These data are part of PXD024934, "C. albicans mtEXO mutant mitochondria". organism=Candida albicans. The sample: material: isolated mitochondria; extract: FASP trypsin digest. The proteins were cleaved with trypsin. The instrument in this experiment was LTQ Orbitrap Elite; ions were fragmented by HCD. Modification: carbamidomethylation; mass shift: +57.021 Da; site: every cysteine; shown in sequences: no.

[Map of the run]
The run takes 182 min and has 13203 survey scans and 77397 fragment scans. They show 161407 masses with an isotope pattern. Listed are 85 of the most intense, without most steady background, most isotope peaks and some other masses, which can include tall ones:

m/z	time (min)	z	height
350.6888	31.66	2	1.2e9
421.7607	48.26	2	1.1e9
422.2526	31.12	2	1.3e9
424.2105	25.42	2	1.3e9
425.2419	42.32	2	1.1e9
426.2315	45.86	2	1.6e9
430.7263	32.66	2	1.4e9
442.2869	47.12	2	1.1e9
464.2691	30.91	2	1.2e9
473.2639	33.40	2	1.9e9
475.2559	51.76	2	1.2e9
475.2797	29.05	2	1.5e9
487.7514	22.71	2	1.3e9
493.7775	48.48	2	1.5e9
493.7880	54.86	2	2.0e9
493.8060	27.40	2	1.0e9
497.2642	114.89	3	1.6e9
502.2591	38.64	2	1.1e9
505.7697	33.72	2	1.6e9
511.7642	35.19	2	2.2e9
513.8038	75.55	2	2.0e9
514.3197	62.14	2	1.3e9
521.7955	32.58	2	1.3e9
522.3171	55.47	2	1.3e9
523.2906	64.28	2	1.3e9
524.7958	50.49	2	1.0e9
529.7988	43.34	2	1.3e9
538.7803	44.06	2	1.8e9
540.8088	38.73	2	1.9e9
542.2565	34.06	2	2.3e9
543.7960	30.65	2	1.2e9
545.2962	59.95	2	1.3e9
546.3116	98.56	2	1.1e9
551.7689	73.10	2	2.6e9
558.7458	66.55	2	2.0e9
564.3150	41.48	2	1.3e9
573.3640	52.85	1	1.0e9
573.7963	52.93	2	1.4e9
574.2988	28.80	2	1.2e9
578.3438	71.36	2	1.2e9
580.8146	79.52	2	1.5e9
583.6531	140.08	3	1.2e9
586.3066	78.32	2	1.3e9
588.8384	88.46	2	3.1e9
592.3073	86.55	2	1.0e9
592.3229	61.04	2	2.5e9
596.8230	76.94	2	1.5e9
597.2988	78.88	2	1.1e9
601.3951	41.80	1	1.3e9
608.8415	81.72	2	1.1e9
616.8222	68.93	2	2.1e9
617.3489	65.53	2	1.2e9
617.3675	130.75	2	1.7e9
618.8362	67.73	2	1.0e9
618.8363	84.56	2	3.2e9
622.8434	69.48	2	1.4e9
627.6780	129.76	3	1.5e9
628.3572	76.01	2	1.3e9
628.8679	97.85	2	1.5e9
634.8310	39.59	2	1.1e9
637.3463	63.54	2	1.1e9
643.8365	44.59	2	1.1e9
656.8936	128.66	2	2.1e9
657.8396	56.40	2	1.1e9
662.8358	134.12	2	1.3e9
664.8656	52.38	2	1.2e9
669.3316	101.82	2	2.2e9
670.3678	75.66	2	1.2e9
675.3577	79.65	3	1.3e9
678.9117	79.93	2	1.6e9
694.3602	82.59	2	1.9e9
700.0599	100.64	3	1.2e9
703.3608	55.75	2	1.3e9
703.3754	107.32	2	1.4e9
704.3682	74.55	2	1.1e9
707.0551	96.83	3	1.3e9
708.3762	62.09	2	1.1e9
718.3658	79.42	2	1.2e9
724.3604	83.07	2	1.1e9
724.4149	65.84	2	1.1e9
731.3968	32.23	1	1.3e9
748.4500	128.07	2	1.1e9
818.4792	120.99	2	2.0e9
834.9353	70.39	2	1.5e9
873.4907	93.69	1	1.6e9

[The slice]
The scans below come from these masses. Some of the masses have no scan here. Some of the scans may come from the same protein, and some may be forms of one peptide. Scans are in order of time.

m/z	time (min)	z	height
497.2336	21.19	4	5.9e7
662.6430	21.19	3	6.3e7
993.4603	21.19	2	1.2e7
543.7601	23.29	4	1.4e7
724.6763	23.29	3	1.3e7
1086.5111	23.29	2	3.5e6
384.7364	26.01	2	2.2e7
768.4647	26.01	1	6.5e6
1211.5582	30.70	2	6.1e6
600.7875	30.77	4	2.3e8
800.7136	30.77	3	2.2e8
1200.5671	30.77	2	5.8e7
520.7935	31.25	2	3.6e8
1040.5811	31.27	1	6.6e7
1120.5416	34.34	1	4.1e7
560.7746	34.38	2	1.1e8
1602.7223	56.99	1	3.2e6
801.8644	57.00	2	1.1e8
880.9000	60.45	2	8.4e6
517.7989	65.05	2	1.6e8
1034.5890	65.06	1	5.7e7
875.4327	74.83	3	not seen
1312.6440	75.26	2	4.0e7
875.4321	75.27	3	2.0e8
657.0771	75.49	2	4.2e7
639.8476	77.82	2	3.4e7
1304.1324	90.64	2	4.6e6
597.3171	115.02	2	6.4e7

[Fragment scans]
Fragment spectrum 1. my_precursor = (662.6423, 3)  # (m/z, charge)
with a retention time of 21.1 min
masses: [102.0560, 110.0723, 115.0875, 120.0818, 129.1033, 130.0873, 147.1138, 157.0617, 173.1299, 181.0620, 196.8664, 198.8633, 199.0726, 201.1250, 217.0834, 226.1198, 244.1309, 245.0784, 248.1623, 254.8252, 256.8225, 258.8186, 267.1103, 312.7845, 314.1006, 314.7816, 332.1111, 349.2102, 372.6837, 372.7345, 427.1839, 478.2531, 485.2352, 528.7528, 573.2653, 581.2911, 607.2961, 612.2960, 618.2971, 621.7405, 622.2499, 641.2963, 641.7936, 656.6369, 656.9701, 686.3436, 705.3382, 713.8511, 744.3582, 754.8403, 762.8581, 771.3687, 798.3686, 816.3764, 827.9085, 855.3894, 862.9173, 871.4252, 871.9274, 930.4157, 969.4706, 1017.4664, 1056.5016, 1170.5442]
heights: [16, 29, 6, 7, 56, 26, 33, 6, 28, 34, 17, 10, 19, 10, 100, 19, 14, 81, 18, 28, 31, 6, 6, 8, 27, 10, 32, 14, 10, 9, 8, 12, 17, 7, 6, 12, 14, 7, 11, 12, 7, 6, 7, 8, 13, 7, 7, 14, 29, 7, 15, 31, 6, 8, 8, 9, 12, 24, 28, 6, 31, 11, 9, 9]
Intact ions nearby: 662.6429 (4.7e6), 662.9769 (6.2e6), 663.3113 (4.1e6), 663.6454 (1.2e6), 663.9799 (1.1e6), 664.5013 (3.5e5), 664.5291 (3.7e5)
Potential peptides: {"DESIDKQNSPQHEETTK": 0.99}
Protein: Copper transport protein CTR1 (CTR1, Q59NP1)
Marked peaks:
217.0834  a2+
245.0784  b2+
129.1033  y1-H2O+
147.1138  y1+
332.1111  b3+
969.4706  y8+
771.3687  y13++
744.3582  y6+
110.0723  H immonium
871.9274  y15++ isotope
173.1299  internal SI-CO
314.1006  b3-H2O+
130.0873  y1-NH3+
871.4252  y15++
226.1198  internal PQ
248.1623  y2+
485.2352  y8++
102.0560  E immonium
762.8581  y13-NH3++
244.1309  internal DK
713.8511  y12++
607.2961  y5+
349.2102  y3+
656.9701  precursor-NH3+++
478.2531  y4+
862.9173  y15-NH3++
201.1250  internal SI
372.6837  y6++
1056.5016  y9+
855.3894  y7-NH3+
1170.5442  y10+
827.9085  y14++
816.3764  b7+
427.1839  b4-H2O+
656.6369  precursor-H2O+++
641.7936  y11-NH3++ isotope
754.8403  b13++
705.3382  y12-NH3++
528.7528  y9++
930.4157  b8+
798.3686  b7-H2O+
641.2963  y11-NH3++
267.1103  internal HE

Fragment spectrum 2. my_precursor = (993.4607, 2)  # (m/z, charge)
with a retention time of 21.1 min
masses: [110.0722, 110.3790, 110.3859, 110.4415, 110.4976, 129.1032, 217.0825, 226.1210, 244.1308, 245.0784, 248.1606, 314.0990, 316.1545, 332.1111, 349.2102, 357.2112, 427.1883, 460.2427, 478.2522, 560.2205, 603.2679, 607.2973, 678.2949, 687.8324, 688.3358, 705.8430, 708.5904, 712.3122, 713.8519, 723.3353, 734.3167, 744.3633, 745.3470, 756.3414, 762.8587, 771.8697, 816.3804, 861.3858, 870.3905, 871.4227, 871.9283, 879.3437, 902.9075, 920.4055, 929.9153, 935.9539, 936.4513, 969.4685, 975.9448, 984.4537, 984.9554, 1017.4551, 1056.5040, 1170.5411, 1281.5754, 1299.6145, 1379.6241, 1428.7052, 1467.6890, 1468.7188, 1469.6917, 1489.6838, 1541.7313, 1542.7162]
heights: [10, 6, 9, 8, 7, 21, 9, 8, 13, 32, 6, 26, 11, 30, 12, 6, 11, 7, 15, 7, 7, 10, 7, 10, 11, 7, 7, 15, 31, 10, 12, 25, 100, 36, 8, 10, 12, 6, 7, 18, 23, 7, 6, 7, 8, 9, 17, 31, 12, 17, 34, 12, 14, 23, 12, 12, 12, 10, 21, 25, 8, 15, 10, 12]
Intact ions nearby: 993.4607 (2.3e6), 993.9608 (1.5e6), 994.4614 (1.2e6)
The same neutral mass as scan 1, at another charge and at about the same time. The peaks in common include scan 1's y4+, y5+, y6+, y8+, y9+, y10+, y12++ and y15++.
Potential peptides: {"DESIDKQNSPQHEETTK": 0.99}
Protein: Copper transport protein CTR1 (CTR1, Q59NP1)
Marked peaks:
984.9554  precursor-NH3++
245.0784  b2+
969.4685  y8+
713.8519  y12++
332.1111  b3+
314.0990  b3-H2O+
744.3633  y6+
871.9283  y15++ isotope
1170.5411  y10+
129.1032  y1-H2O+
871.4227  y15++
984.4537  precursor-H2O++
936.4513  y16++ isotope
478.2522  y4+
1056.5040  y9+
244.1308  internal DK
349.2102  y3+
1379.6241  b12+
1281.5754  y11-NH3+
1017.4551  b9+
816.3804  b7+
427.1883  b4-H2O+
316.1545  internal SID
1541.7313  y13+
110.0722  H immonium
607.2973  y5+
935.9539  y16++
217.0825  a2+
226.1210  internal PQ
762.8587  y13-NH3++
460.2427  y4-H2O+
560.2205  b5+
920.4055  b16++
861.3858  b15-NH3++
248.1606  y2+

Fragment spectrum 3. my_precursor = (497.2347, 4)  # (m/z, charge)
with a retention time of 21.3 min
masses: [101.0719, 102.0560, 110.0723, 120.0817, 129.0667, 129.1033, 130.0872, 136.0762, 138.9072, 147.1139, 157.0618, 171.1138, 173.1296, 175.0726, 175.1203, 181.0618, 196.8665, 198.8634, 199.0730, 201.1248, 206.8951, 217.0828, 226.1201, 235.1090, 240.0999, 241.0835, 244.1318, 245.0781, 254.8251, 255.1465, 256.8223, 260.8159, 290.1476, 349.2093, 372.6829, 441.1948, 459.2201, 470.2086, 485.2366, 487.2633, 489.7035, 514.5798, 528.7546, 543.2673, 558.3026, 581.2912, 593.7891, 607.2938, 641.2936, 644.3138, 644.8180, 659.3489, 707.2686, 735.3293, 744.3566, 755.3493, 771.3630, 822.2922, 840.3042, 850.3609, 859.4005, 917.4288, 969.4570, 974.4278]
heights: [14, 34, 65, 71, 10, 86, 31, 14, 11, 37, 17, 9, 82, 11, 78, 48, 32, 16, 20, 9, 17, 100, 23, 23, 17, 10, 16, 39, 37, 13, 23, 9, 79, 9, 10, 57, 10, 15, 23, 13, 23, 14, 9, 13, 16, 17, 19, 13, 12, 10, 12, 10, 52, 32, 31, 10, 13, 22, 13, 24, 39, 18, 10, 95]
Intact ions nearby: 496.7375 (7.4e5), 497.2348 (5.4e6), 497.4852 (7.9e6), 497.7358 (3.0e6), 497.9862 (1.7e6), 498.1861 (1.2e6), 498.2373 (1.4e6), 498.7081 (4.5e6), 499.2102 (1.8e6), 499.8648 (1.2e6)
The same neutral mass as scan 2, in a different charge state and at about the same time. Shared peaks include scan 2's b2+, y3+, y5+, y6+ and y8+.
Potential peptides: {"DESIDKQNSPQHEETTK": 0.99}
Protein: Copper transport protein CTR1 (CTR1, Q59NP1)
Marked peaks:
217.0828  a2+
129.1033  y1-H2O+
110.0723  H immonium
245.0781  b2+
147.1139  y1+
102.0560  E immonium
130.0872  y1-NH3+
744.3566  y6+
485.2366  y8++
581.2912  y15+++
514.5798  y13+++
101.0719  Q immonium
771.3630  y13++
607.2938  y5+
641.2936  y11-NH3++
969.4570  y8+
372.6829  y6++
349.2093  y3+
528.7546  y9++

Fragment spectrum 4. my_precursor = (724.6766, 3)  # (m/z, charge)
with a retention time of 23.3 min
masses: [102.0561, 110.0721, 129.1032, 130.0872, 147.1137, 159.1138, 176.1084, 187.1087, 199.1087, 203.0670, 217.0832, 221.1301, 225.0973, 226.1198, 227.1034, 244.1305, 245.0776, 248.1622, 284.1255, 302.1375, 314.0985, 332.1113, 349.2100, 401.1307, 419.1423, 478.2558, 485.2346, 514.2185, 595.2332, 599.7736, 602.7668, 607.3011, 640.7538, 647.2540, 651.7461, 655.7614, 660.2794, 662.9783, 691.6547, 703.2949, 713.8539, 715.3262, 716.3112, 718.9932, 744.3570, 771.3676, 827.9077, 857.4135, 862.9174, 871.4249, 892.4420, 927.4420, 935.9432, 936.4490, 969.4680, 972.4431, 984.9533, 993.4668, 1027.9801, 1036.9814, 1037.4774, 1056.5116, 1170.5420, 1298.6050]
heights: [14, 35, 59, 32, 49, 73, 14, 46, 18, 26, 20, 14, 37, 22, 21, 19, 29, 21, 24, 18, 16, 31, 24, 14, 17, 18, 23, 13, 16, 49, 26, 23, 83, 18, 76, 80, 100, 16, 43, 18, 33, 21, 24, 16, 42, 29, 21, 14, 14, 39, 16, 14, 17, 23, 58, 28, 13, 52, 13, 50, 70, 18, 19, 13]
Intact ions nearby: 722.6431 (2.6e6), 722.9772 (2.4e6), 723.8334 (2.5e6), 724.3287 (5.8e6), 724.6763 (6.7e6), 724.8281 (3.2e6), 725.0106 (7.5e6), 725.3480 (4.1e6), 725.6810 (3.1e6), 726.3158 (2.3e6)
Compared with scan 3, the neutral mass is about 186.10 Da heavier. Shared peaks include scan 3's y1+, y3+, y5+, y6+, y8+, y8++ and y13++.
Potential peptides: {"VSDESIDKQNSPQHEETTK": 0.99}
Protein: Copper transport protein CTR1 (CTR1, Q59NP1)
Marked peaks:
159.1138  a2+
1037.4774  y18++ isotope
129.1032  y1-H2O+
969.4680  y8+
993.4668  y17++
1036.9814  y18++
147.1137  y1+
187.1087  b2+
691.6547  y18+++
744.3570  y6+
871.4249  y15++
110.0721  H immonium
713.8539  y12++
130.0872  y1-NH3+
332.1113  internal SDE
245.0776  internal DE
771.3676  y13++
203.0670  internal SD
349.2100  y3+
284.1255  b3-H2O+
607.3011  y5+
936.4490  y16++ isotope
485.2346  y8++
226.1198  internal PQ
827.9077  y14++
248.1622  y2+
217.0832  internal ES
1170.5420  y10+
244.1305  internal DK
302.1375  b3+
1056.5116  y9+
478.2558  y4+
419.1423  internal SDES
935.9432  y16++
314.0985  internal SDE-H2O
718.9932  precursor-NH3+++
927.4420  y16-NH3++
862.9174  y15-NH3++
102.0561  E immonium
984.9533  y17-NH3++
1298.6050  y11+
1027.9801  y18-H2O++

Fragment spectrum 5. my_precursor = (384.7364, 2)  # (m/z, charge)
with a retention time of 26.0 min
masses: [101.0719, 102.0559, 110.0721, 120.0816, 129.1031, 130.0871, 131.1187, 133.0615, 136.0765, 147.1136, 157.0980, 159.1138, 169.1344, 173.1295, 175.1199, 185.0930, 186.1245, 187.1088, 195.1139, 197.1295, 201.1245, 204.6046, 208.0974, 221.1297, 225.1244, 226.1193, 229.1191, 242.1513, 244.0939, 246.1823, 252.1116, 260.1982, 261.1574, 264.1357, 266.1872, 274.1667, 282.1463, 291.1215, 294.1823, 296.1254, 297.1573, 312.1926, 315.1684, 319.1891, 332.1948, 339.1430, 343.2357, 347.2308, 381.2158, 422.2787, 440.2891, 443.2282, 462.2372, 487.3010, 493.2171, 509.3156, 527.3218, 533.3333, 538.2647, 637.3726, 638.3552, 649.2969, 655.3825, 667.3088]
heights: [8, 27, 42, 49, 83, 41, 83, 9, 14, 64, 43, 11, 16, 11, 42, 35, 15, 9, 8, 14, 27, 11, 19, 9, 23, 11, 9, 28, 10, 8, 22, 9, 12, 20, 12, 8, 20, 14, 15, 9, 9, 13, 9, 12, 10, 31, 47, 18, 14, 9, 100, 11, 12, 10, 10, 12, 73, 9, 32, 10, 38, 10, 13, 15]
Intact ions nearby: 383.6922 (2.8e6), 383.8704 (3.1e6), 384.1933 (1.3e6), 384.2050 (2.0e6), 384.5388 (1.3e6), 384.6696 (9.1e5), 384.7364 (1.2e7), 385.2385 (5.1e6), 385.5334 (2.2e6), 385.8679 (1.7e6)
Potential peptides: {"LQSPPVK": 0.99}
Protein: Copper transport protein CTR1 (CTR1, Q59NP1)
Marked peaks:
440.2891  y4+
129.1031  y1-H2O+
527.3218  y5+
147.1136  y1+
343.2357  y3+
130.0871  y1-NH3+
638.3552  y6-NH3+
242.1513  b2+
225.1244  b2-NH3+
264.1357  internal SPP-H2O
282.1463  internal SPP
294.1823  internal PPV
381.2158  internal SPPV
655.3825  y6+
509.3156  y5-H2O+
319.1891  y6-H2O++
637.3726  y6-H2O+
422.2787  y4-H2O+
101.0719  Q immonium
246.1823  y2+

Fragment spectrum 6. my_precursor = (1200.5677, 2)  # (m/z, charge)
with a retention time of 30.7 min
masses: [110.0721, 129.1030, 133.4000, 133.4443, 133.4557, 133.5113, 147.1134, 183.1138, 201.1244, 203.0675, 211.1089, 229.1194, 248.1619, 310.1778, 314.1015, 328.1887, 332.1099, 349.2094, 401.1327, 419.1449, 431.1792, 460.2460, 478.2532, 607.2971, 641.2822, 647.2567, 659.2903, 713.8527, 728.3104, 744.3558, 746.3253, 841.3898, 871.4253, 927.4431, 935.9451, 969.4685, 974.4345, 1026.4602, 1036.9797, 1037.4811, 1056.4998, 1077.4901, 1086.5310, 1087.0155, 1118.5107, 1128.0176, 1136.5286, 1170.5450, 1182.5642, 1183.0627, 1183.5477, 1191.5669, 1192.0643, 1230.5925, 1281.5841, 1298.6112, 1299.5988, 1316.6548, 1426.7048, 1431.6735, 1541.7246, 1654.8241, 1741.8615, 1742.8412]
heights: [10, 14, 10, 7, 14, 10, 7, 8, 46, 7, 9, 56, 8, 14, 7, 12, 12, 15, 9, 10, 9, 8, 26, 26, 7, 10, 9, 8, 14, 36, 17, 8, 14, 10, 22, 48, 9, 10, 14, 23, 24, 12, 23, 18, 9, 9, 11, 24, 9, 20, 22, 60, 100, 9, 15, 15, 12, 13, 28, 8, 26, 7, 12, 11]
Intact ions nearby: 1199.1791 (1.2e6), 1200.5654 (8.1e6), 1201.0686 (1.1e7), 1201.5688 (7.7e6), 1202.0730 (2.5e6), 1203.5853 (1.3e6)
Compared with scan 4, this peptide measures about 228.11 Da heavier. The peaks in common include that scan's y8+, y9+, y10+, y11+, y12++, y15++, y16++ and y18++.
Potential peptides: {"EVVSDESIDKQNSPQHEETTK": 0.99}
Protein: Copper transport protein CTR1 (CTR1, Q59NP1)
Marked peaks:
1192.0643  precursor-NH3++
1191.5669  precursor-H2O++
229.1194  b2+
969.4685  y8+
201.1244  a2+
744.3558  y6+
1426.7048  y12+
607.2971  y5+
478.2532  y4+
1541.7246  y13+
1170.5450  y10+
1056.4998  y9+
1037.4811  y18++ isotope
935.9451  y16++
746.3253  b7+
1298.6112  y11+
349.2094  y3+
1281.5841  y11-NH3+
310.1778  b3-H2O+
129.1030  y1-H2O+
728.3104  b7-H2O+
871.4253  y15++
1036.9797  y18++
332.1099  internal SDE
328.1887  b3+
110.0721  H immonium
419.1449  internal SDES
1026.4602  b18++
211.1089  b2-H2O+
659.2903  b6+
431.1792  internal VSDE
974.4345  b9+
1230.5925  b11+
1118.5107  b20-H2O++
1431.6735  b13+
248.1619  y2+
713.8527  y12++
460.2460  y4-H2O+
147.1134  y1+
1654.8241  y14+
203.0675  internal SD
314.1015  internal SDE-H2O
641.2822  b6-H2O+

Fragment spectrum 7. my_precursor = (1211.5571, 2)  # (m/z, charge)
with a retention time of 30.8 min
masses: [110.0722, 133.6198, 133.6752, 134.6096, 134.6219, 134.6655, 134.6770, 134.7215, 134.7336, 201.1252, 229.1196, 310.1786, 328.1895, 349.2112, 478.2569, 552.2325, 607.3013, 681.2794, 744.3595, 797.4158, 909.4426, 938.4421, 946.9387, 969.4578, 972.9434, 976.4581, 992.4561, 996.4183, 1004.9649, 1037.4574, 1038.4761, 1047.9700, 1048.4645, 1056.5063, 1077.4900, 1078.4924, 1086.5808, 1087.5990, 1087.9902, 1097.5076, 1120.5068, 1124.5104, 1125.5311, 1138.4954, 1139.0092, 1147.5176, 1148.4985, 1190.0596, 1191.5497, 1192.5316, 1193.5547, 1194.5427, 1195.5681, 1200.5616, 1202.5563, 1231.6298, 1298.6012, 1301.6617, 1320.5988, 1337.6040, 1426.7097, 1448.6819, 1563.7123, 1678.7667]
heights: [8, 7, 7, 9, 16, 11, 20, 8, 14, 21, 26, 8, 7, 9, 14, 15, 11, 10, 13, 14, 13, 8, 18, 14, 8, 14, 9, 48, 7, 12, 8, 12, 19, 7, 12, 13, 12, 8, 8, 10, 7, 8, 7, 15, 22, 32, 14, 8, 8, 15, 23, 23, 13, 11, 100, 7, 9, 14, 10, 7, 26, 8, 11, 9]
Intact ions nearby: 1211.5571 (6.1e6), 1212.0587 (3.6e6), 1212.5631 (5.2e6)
Against scan 6, this peptide measures about 21.98 Da heavier. The peaks in common include scan 6's y3+, y4+, y5+, y6+, y8+, y9+, y11+ and y12+. Shifted by that mass, divided by the ion's charge: scan 6's b6+ to 681.2794, b9+ to 996.4183, b18++ to 1037.4574, y18++ to 1047.9700.
Potential peptides: {"EVVSDESIDKQNSPQHEETTK plus a sodium ion in place of a proton (+21.982 Da), site not determined": 0.90}
Protein: Copper transport protein CTR1 (CTR1, Q59NP1)
Marked peaks:
1202.5563  precursor-H2O++
996.4183  b9+
1426.7097  y12+
229.1196  b2+
201.1252  a2+
1048.4645  y18++ isotope
552.2325  b5+
1138.4954  b20++
969.4578  y8+
478.2569  y4+
744.3595  y6+
1037.4574  b18++
1047.9700  y18++
607.3013  y5+
1097.5076  y19++
681.2794  b6+
1678.7667  b15+
349.2112  y3+
1298.6012  y11+
110.0722  H immonium
1038.4761  y9-H2O+
1124.5104  b10+
1087.9902  b19++
972.9434  b17++
310.1786  b3-H2O+
328.1895  b3+
1056.5063  y9+

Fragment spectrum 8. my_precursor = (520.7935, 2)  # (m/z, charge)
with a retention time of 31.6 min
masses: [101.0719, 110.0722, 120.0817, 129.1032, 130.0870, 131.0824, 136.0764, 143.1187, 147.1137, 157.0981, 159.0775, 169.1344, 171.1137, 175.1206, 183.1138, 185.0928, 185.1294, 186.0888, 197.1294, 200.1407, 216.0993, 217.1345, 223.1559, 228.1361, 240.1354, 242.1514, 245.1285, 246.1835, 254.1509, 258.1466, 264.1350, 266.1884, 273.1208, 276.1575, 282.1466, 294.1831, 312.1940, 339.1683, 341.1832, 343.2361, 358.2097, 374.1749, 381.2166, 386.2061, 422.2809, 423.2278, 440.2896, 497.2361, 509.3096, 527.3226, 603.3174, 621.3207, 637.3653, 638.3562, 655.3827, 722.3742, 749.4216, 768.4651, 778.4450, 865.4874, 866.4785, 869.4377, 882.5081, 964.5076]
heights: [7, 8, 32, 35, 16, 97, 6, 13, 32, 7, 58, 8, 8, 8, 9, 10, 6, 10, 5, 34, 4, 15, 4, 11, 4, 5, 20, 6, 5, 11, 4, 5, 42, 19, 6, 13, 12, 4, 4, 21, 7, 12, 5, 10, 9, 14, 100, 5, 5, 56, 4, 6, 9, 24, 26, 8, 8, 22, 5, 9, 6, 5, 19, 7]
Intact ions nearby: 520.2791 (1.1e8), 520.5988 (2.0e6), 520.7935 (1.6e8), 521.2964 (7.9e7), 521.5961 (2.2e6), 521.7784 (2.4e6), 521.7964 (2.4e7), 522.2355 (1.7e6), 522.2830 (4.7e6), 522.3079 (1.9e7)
Compared with scan 5, the neutral mass is about 272.11 Da heavier. The peaks in common include that scan's y1+, y2+, y3+, y4+, y5+ and y6+.
Potential peptides: {"SANLQSPPVK": 0.99}
Protein: Copper transport protein CTR1 (CTR1, Q59NP1)
Marked peaks:
440.2896  y4+
131.0824  a2+
159.0775  b2+
527.3226  y5+
273.1208  b3+
129.1032  y1-H2O+
200.1407  internal NL-CO
147.1137  y1+
655.3827  y6+
638.3562  y6-NH3+
768.4651  y7+
343.2361  y3+
245.1285  a3+
882.5081  y8+
130.0870  y1-NH3+
294.1831  internal PPV
228.1361  internal NL
386.2061  b4+
185.0928  internal SP
186.0888  internal AN
637.3653  y6-H2O+
422.2809  y4-H2O+
865.4874  y8-NH3+
169.1344  internal PV-CO
157.0981  internal SP-CO
101.0719  Q immonium
358.2097  a4+
246.1835  y2+
282.1466  internal SPP
497.2361  b5-NH3+
197.1294  internal PV
509.3096  y5-H2O+
381.2166  internal SPPV
242.1514  internal LQ
216.0993  internal QS
264.1350  internal SPP-H2O

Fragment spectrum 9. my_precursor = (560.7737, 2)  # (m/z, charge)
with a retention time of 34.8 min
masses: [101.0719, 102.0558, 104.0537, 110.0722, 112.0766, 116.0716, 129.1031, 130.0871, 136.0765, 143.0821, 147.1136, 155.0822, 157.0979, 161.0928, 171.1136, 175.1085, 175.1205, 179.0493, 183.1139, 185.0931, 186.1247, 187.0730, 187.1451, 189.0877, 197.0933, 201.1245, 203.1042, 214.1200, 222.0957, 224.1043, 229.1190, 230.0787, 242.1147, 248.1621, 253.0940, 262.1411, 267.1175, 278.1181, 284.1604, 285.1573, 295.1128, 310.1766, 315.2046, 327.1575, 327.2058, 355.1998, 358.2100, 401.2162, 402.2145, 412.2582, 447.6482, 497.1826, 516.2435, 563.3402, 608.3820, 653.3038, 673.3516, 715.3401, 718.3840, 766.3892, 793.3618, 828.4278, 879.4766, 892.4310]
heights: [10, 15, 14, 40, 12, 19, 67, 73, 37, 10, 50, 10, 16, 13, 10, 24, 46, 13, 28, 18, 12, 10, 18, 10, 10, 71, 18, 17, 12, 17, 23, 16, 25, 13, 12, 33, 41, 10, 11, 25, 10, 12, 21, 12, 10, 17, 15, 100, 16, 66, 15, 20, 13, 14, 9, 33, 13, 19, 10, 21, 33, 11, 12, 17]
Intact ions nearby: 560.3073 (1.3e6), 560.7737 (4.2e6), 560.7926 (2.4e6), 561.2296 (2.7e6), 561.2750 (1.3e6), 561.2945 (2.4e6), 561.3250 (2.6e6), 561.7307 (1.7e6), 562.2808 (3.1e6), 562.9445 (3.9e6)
Against scan 6, the neutral mass is about 1279.59 Da lighter. Shared peaks include scan 6's b2+ and y1+. Moved by the same mass: that scan's y13+ to 262.1411 (y2+ here).
Potential peptides: {"EVVSDESIDK": 0.90}
Protein: Copper transport protein CTR1 (CTR1, Q59NP1)
Marked peaks:
130.0871  y1-NH3+
201.1245  a2+
129.1031  y1-H2O+
147.1136  y1+
793.3618  y7+
262.1411  y2+
229.1190  b2+
892.4310  y8+
102.0558  a1+
310.1766  b3-H2O+

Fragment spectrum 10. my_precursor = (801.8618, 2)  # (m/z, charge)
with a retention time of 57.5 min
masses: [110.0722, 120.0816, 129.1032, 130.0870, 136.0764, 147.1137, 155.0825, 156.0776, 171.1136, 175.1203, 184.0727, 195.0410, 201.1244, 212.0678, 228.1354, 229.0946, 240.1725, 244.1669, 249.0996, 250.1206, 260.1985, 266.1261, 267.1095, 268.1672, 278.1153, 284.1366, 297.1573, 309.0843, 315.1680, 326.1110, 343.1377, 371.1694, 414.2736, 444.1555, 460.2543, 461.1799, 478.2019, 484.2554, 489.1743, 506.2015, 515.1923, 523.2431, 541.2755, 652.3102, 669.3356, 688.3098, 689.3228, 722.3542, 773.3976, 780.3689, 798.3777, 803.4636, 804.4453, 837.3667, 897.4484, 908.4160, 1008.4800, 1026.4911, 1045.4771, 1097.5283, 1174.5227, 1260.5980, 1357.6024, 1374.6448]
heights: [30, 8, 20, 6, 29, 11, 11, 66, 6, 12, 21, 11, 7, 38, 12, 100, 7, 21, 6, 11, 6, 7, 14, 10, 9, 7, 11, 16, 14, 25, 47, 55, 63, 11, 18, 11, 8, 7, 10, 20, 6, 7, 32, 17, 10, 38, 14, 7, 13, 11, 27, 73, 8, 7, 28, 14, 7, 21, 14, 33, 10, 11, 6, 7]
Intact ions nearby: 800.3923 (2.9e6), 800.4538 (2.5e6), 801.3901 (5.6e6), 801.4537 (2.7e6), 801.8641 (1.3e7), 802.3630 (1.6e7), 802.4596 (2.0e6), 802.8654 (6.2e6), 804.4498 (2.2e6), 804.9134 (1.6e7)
Potential peptides: {"NNNYAEVEQGISQH": 0.99}
Protein: Copper transport protein CTR1 (CTR1, Q59NP1)
Marked peaks:
229.0946  b2+
156.0776  y1+
371.1694  y3+
343.1377  b3+
212.0678  b2-NH3+
1097.5283  y10+
541.2755  y5+
110.0722  H immonium
136.0764  Y immonium
897.4484  y8+
798.3777  y7+
326.1110  b3-NH3+
1026.4911  y9+
506.2015  b4+
652.3102  y6-NH3+
267.1095  y2-NH3+
780.3689  y7-H2O+
1260.5980  y11+
250.1206  internal NY-CO
489.1743  b4-NH3+
669.3356  y6+
278.1153  internal NY
266.1261  y2-H2O+
284.1366  y2+
484.2554  y4+
1008.4800  y9-H2O+
1374.6448  y12+
201.1244  internal IS
171.1136  internal GI
1357.6024  y12-NH3+

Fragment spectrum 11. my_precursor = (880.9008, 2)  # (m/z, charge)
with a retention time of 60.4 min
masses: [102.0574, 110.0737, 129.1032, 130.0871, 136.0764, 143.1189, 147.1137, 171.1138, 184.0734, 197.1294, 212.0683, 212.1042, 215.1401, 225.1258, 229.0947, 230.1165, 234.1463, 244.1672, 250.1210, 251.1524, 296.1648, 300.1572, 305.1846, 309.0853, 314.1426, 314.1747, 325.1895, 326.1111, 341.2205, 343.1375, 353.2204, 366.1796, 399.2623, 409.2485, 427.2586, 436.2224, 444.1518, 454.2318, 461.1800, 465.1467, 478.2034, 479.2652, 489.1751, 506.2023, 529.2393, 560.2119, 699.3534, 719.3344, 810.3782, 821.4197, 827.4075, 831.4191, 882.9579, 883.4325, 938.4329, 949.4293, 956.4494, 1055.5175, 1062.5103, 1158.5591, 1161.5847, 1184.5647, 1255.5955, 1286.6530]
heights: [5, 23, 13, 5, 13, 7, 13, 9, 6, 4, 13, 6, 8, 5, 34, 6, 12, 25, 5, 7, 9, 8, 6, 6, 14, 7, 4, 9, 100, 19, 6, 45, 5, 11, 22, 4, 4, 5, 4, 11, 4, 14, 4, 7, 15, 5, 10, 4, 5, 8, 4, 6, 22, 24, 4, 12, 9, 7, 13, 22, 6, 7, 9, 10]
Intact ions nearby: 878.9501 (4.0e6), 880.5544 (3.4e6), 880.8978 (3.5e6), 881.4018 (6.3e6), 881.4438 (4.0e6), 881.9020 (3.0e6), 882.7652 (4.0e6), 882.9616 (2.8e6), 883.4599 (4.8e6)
Compared with scan 10, this peptide measures about 158.08 Da heavier. The peaks in common include scan 10's b2+, b3+ and b4+. Shifted by that mass: that scan's y3+ to 529.2393 (y5+ here), y5+ to 699.3534 (y7+ here), y6+ to 827.4075 (y8+ here), y7+ to 956.4494 (y9+ here), y8+ to 1055.5175 (y10+ here).
Potential peptides: {"NNNYAEVEQGISQHSA": 0.99}
Protein: Copper transport protein CTR1 (CTR1, Q59NP1)
Marked peaks:
229.0947  b2+
110.0737  H immonium
343.1375  b3+
529.2393  y5+
212.0683  b2-NH3+
136.0764  Y immonium
699.3534  y7+
1255.5955  y12+
956.4494  y9+
326.1111  b3-NH3+
300.1572  internal AEV
1184.5647  y11+
1055.5175  y10+
506.2023  b4+
810.3782  y8-NH3+
560.2119  b5-NH3+
489.1751  b4-NH3+
938.4329  y9-H2O+
827.4075  y8+

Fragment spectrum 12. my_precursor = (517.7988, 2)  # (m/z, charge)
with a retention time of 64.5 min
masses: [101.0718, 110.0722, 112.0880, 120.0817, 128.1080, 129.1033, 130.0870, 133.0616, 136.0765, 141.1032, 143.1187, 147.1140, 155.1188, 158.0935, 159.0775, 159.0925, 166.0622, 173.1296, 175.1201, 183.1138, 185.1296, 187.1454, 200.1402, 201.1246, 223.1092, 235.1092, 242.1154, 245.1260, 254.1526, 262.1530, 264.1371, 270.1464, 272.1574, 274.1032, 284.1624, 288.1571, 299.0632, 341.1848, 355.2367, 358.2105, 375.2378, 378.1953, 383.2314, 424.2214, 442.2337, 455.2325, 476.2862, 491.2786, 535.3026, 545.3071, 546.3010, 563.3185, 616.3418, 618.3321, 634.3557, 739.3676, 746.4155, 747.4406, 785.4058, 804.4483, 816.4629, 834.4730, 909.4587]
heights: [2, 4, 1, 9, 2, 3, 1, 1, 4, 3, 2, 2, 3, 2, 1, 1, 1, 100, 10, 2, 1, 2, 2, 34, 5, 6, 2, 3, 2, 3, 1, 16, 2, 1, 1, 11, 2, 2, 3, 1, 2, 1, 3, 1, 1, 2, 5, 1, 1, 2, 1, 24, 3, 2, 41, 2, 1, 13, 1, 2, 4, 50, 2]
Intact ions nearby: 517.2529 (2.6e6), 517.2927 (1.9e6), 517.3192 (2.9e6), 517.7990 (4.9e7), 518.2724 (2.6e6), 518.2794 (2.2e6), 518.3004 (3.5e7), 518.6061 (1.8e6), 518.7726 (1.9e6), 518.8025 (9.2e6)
Potential peptides: {"SLSLASTISR": 0.99}
Protein: Copper transport protein CTR1 (CTR1, Q59NP1)
Marked peaks:
173.1296  a2+
834.4730  y8+
634.3557  y6+
201.1246  b2+
563.3185  y5+
270.1464  b3-H2O+
747.4406  y7+
288.1571  b3+
175.1201  y1+
476.2862  y4+
816.4629  y8-H2O+
245.1260  y2-NH3+
383.2314  b4-H2O+
262.1530  y2+
616.3418  y6-H2O+
158.0935  y1-NH3+
375.2378  y3+
545.3071  y5-H2O+
183.1138  b2-H2O+
112.0880  R-NH3 immonium
358.2105  y3-NH3+
159.0775  internal AS
185.1296  internal LA

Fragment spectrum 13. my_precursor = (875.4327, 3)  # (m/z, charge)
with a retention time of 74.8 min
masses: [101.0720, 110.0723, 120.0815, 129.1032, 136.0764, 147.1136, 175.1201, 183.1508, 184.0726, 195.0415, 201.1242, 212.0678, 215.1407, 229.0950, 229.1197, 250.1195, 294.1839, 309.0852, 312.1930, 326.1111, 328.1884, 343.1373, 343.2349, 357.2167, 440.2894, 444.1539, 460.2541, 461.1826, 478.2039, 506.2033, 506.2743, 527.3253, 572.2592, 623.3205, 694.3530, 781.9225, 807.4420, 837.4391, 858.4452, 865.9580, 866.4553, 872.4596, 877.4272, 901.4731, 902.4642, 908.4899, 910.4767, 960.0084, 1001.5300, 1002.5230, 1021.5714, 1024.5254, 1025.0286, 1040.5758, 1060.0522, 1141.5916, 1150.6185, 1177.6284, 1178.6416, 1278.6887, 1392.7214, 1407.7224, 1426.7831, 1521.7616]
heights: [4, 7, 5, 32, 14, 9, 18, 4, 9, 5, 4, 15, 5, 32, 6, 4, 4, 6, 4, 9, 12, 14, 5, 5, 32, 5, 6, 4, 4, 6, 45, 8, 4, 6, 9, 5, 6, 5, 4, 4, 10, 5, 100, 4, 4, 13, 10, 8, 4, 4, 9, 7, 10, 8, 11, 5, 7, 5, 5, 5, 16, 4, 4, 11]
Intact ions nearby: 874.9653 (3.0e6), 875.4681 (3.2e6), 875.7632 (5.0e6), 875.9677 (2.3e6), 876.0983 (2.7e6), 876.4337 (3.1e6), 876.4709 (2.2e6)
Relative to scan 11, this peptide measures about 863.49 Da heavier. Recurring here: that scan's b2+, b3+ and b4+. Shifted by that mass: that scan's y5+ to 1392.7214 (y13+ here).
Potential peptides: {"NNNYAEVEQGISQHSANLQSPPVK": 0.99}
Protein: Copper transport protein CTR1 (CTR1, Q59NP1)
Marked peaks:
229.0950  b2+
440.2894  y4+
129.1032  y1-H2O+
1392.7214  y13+
212.0678  b2-NH3+
343.1373  b3+
136.0764  Y immonium
328.1884  y6++
1060.0522  y20++
910.4767  y17++
1025.0286  y19++ isotope
147.1136  y1+
326.1111  b3-NH3+
527.3253  y5+
1040.5758  y10+
960.0084  y18++
1024.5254  y19++
110.0723  H immonium
506.2033  b4+
781.9225  y15++
1178.6416  y11+ isotope
837.4391  y16-NH3++
1177.6284  y11+
1141.5916  y21++
343.2349  y3+
294.1839  internal PPV
901.4731  y17-H2O++
478.2039  a4+
101.0720  Q immonium
Likely interfering peptide: KVENQELTLAYGIDR (2+), giving y1+ 175.1201, b3+ 357.2167, y4+ 460.2541, y5+ 623.3205, y6+ 694.3530, y7+ 807.4420, y8+ 908.4899, y9+ 1021.5714, y10+ 1150.6185, y13+ 1521.7616

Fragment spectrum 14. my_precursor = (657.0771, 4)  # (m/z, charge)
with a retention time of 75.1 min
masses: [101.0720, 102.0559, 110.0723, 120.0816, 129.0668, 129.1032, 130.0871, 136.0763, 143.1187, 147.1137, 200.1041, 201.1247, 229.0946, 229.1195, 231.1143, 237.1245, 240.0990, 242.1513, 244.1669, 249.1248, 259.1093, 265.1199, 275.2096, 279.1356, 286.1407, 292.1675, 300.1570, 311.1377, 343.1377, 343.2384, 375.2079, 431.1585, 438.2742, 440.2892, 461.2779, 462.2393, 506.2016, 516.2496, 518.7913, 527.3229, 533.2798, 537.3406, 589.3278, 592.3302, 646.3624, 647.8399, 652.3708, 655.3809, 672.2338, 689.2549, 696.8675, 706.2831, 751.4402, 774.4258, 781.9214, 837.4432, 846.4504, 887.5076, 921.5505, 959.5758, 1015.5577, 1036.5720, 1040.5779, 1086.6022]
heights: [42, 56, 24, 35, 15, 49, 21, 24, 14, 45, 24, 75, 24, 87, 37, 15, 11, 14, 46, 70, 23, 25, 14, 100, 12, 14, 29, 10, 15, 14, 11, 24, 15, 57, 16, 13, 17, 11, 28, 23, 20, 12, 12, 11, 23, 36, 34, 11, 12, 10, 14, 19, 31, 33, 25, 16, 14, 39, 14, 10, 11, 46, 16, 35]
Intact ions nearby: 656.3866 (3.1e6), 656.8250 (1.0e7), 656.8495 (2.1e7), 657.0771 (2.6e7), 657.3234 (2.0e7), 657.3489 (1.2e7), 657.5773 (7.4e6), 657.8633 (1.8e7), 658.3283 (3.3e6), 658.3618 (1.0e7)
Potential peptides: {"NNNYAEVEQGISQHSANLQSPPVK at M+1": 0.95}
Protein: Copper transport protein CTR1 (CTR1, Q59NP1)
Marked peaks:
440.2892  y4+
102.0559  E immonium
129.1032  y1-H2O+
147.1137  y1+
101.0720  Q immonium
751.4402  y7-NH3+
300.1570  internal AEV
781.9214  y15++
110.0723  H immonium
229.0946  b2+
136.0763  Y immonium
527.3229  y5+
130.0871  y1-NH3+
706.2831  b6+
506.2016  b4+
1040.5779  y10+
837.4432  y16-NH3++
343.1377  b3+
343.2384  y3+
696.8675  y13++
589.3278  y11++
655.3809  y6+
689.2549  b6-NH3+

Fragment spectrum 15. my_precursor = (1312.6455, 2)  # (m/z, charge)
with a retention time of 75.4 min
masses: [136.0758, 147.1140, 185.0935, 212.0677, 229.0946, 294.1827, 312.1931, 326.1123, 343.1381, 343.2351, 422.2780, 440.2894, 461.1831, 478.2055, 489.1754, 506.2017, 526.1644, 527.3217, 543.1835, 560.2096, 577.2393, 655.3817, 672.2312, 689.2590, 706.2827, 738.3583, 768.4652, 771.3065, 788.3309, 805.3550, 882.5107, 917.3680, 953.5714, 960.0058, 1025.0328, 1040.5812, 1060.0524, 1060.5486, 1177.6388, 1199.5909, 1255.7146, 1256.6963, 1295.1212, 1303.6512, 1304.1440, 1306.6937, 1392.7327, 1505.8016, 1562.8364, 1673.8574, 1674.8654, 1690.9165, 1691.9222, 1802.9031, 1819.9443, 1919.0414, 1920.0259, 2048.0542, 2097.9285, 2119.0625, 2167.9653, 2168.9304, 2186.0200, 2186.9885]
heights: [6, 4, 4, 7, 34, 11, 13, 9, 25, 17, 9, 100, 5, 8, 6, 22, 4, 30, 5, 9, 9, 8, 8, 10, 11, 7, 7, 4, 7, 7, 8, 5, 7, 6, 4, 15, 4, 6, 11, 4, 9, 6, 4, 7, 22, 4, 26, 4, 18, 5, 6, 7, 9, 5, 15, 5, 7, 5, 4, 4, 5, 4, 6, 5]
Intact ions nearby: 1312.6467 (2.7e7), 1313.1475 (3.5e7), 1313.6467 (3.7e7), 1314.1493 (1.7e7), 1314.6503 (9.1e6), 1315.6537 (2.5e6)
The same neutral mass as scan 13, in a different charge state. Recurring here: that scan's y3+, y4+, y5+, y10+, y11+, y13+, y18++ and y20++.
Potential peptides: {"NNNYAEVEQGISQHSANLQSPPVK": 0.99}
Protein: Copper transport protein CTR1 (CTR1, Q59NP1)
Marked peaks:
440.2894  y4+
229.0946  b2+
527.3217  y5+
1392.7327  y13+
343.1381  b3+
506.2017  b4+
1304.1440  precursor-NH3++
1562.8364  y15+
343.2351  y3+
1040.5812  y10+
1819.9443  y17+
1177.6388  y11+
706.2827  b6+
294.1827  internal PPV
689.2590  b6-NH3+
422.2780  y4-H2O+
577.2393  b5+
326.1123  b3-NH3+
560.2096  b5-NH3+
882.5107  y8+
478.2055  a4+
655.3817  y6+
768.4652  y7+
805.3550  b7+
212.0677  b2-NH3+
788.3309  b7-NH3+
1303.6512  precursor-H2O++
1674.8654  y16-NH3+ isotope
960.0058  y18++
489.1754  b4-NH3+
1060.5486  y20++ isotope
136.0758  Y immonium
1673.8574  y16-NH3+
2167.9653  b20-NH3+
917.3680  b8-NH3+
2048.0542  y19+
1802.9031  y17-NH3+
147.1140  y1+
185.0935  internal SP
1060.0524  y20++

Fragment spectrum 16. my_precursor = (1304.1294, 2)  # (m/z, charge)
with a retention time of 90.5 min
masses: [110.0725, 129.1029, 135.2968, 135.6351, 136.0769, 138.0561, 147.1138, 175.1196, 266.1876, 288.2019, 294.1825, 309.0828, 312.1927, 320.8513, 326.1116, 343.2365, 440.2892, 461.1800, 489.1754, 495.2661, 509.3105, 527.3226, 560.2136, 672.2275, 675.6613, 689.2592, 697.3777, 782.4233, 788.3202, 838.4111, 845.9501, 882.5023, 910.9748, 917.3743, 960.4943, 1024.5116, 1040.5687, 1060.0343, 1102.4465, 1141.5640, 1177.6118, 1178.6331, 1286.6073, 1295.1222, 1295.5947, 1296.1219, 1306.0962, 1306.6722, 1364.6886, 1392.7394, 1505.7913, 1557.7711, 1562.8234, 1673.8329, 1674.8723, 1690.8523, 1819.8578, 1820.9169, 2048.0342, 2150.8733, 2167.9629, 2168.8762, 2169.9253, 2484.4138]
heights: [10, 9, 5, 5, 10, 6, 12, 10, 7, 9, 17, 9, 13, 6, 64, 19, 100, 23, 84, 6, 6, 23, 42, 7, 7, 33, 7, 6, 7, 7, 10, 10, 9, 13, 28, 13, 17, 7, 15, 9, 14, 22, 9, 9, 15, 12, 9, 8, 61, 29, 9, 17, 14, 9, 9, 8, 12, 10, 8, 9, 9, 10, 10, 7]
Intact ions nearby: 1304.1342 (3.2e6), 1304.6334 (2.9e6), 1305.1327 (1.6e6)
Potential peptides: {"N(-17.03)NNYAEVEQGISQHSANLQSPPVK": 0.25, "NN(-17.03)NYAEVEQGISQHSANLQSPPVK": 0.25, "NNN(-17.03)YAEVEQGISQHSANLQSPPVK": 0.25, "anything else": 0.25}
Too few site-determining ions to place the modification firmly.
Protein: Copper transport protein CTR1 (CTR1, Q59NP1), if the peptide is right
Marked peaks, assuming the first:
440.2892  y4+
489.1754  b4+
326.1116  b3+
560.2136  b5+
689.2592  b6+
1392.7394  y13+
527.3226  y5+
461.1800  a4+
343.2365  y3+
1040.5687  y10+
294.1825  internal PPV
1295.5947  precursor-NH3++
1102.4465  b10+
1562.8234  y15+
1177.6118  y11+
1024.5116  y19++
917.3743  b8+
147.1138  y1+
882.5023  y8+
136.0769  Y immonium
110.0725  H immonium
845.9501  y16++
1673.8329  y16-NH3+
2167.9629  b20+
1295.1222  precursor-H2O++
1141.5640  y21++
309.0828  b3-NH3+
1505.7913  y14+
129.1029  y1-H2O+
2048.0342  y19+
788.3202  b7+
1060.0343  y20++
672.2275  b6-NH3+
509.3105  y5-H2O+

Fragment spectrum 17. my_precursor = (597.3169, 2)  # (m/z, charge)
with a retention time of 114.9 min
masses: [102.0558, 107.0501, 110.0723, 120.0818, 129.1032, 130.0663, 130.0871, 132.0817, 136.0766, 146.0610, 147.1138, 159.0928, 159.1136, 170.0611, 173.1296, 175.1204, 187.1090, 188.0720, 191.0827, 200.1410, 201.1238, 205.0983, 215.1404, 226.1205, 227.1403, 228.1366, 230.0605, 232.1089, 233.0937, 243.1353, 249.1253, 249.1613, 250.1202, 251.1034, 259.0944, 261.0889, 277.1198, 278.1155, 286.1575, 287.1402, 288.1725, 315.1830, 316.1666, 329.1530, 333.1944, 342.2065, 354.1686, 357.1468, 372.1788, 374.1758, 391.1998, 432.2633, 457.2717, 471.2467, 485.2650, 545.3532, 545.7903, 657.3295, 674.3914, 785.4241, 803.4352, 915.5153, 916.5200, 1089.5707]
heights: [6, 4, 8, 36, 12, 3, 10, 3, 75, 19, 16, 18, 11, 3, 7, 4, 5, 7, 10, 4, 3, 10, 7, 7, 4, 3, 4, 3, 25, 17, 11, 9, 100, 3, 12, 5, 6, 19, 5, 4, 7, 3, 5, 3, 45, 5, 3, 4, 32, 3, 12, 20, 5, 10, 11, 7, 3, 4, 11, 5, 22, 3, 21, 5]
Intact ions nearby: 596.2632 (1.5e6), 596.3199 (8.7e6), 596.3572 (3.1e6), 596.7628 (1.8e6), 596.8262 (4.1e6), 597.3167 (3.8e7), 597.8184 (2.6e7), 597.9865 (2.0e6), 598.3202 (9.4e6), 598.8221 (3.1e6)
Potential peptides: {"NYLEEIVWK": 0.99}
Protein: Copper transport protein CTR1 (CTR1, Q59NP1)
Marked peaks:
250.1202  a2+
136.0766  Y immonium
333.1944  y2+
372.1788  internal LEE
803.4352  y6+
916.5200  y7+
432.2633  y3+
278.1155  b2+
159.0928  W immonium
243.1353  internal LE
147.1138  y1+
259.0944  internal EE
391.1998  b3+
129.1032  y1-H2O+
485.2650  internal LEEI
674.3914  y5+
471.2467  internal EEIV
130.0871  y1-NH3+
545.3532  y4+
215.1404  internal LE-CO
102.0558  E immonium
785.4241  y6-H2O+
286.1575  internal VW
342.2065  internal EIV
261.0889  b2-NH3+
316.1666  y2-NH3+
354.1686  internal LEE-H2O
374.1758  b3-NH3+
315.1830  y2-H2O+

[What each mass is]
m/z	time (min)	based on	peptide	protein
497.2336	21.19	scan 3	DESIDKQNSPQHEETTK	CTR1
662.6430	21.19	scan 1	DESIDKQNSPQHEETTK	CTR1
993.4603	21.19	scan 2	DESIDKQNSPQHEETTK	CTR1
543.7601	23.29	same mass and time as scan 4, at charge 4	VSDESIDKQNSPQHEETTK	CTR1
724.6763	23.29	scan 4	VSDESIDKQNSPQHEETTK	CTR1
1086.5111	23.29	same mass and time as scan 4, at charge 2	VSDESIDKQNSPQHEETTK	CTR1
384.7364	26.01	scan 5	LQSPPVK	CTR1
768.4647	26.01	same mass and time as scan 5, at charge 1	LQSPPVK	CTR1
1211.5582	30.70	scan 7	EVVSDESIDKQNSPQHEETTK + a sodium ion in place of a proton (+21.982 Da) (site open)	CTR1
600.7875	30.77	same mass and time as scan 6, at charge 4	EVVSDESIDKQNSPQHEETTK	CTR1
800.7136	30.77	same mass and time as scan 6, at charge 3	EVVSDESIDKQNSPQHEETTK	CTR1
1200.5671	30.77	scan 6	EVVSDESIDKQNSPQHEETTK	CTR1
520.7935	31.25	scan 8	SANLQSPPVK	CTR1
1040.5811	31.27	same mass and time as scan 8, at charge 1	SANLQSPPVK	CTR1
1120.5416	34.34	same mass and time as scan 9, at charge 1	EVVSDESIDK	CTR1
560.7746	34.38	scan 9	EVVSDESIDK	CTR1
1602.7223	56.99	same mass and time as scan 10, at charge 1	NNNYAEVEQGISQH	CTR1
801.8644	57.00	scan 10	NNNYAEVEQGISQH	CTR1
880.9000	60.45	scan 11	NNNYAEVEQGISQHSA	CTR1
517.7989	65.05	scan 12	SLSLASTISR	CTR1
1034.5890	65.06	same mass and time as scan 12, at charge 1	SLSLASTISR	CTR1
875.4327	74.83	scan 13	NNNYAEVEQGISQHSANLQSPPVK	CTR1
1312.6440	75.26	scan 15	NNNYAEVEQGISQHSANLQSPPVK	CTR1
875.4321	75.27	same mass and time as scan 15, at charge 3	NNNYAEVEQGISQHSANLQSPPVK	CTR1
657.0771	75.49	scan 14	NNNYAEVEQGISQHSANLQSPPVK at M+1	CTR1
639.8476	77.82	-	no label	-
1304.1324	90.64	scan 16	N(-17.03)NNYAEVEQGISQHSANLQSPPVK (only a guess)	CTR1, if the peptide is right
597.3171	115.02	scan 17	NYLEEIVWK	CTR1

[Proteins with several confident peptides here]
- Scans 1, 2, 3, 4, 5, 6, 7, 8, 9, 10, 11, 12, 13, 14, 15 and 17: 11 peptides of Copper transport protein CTR1 (CTR1, Q59NP1). These scans cover residues 112-144, 153-173 and 180-189 of its 251 residues. Scan 16 may belong here too.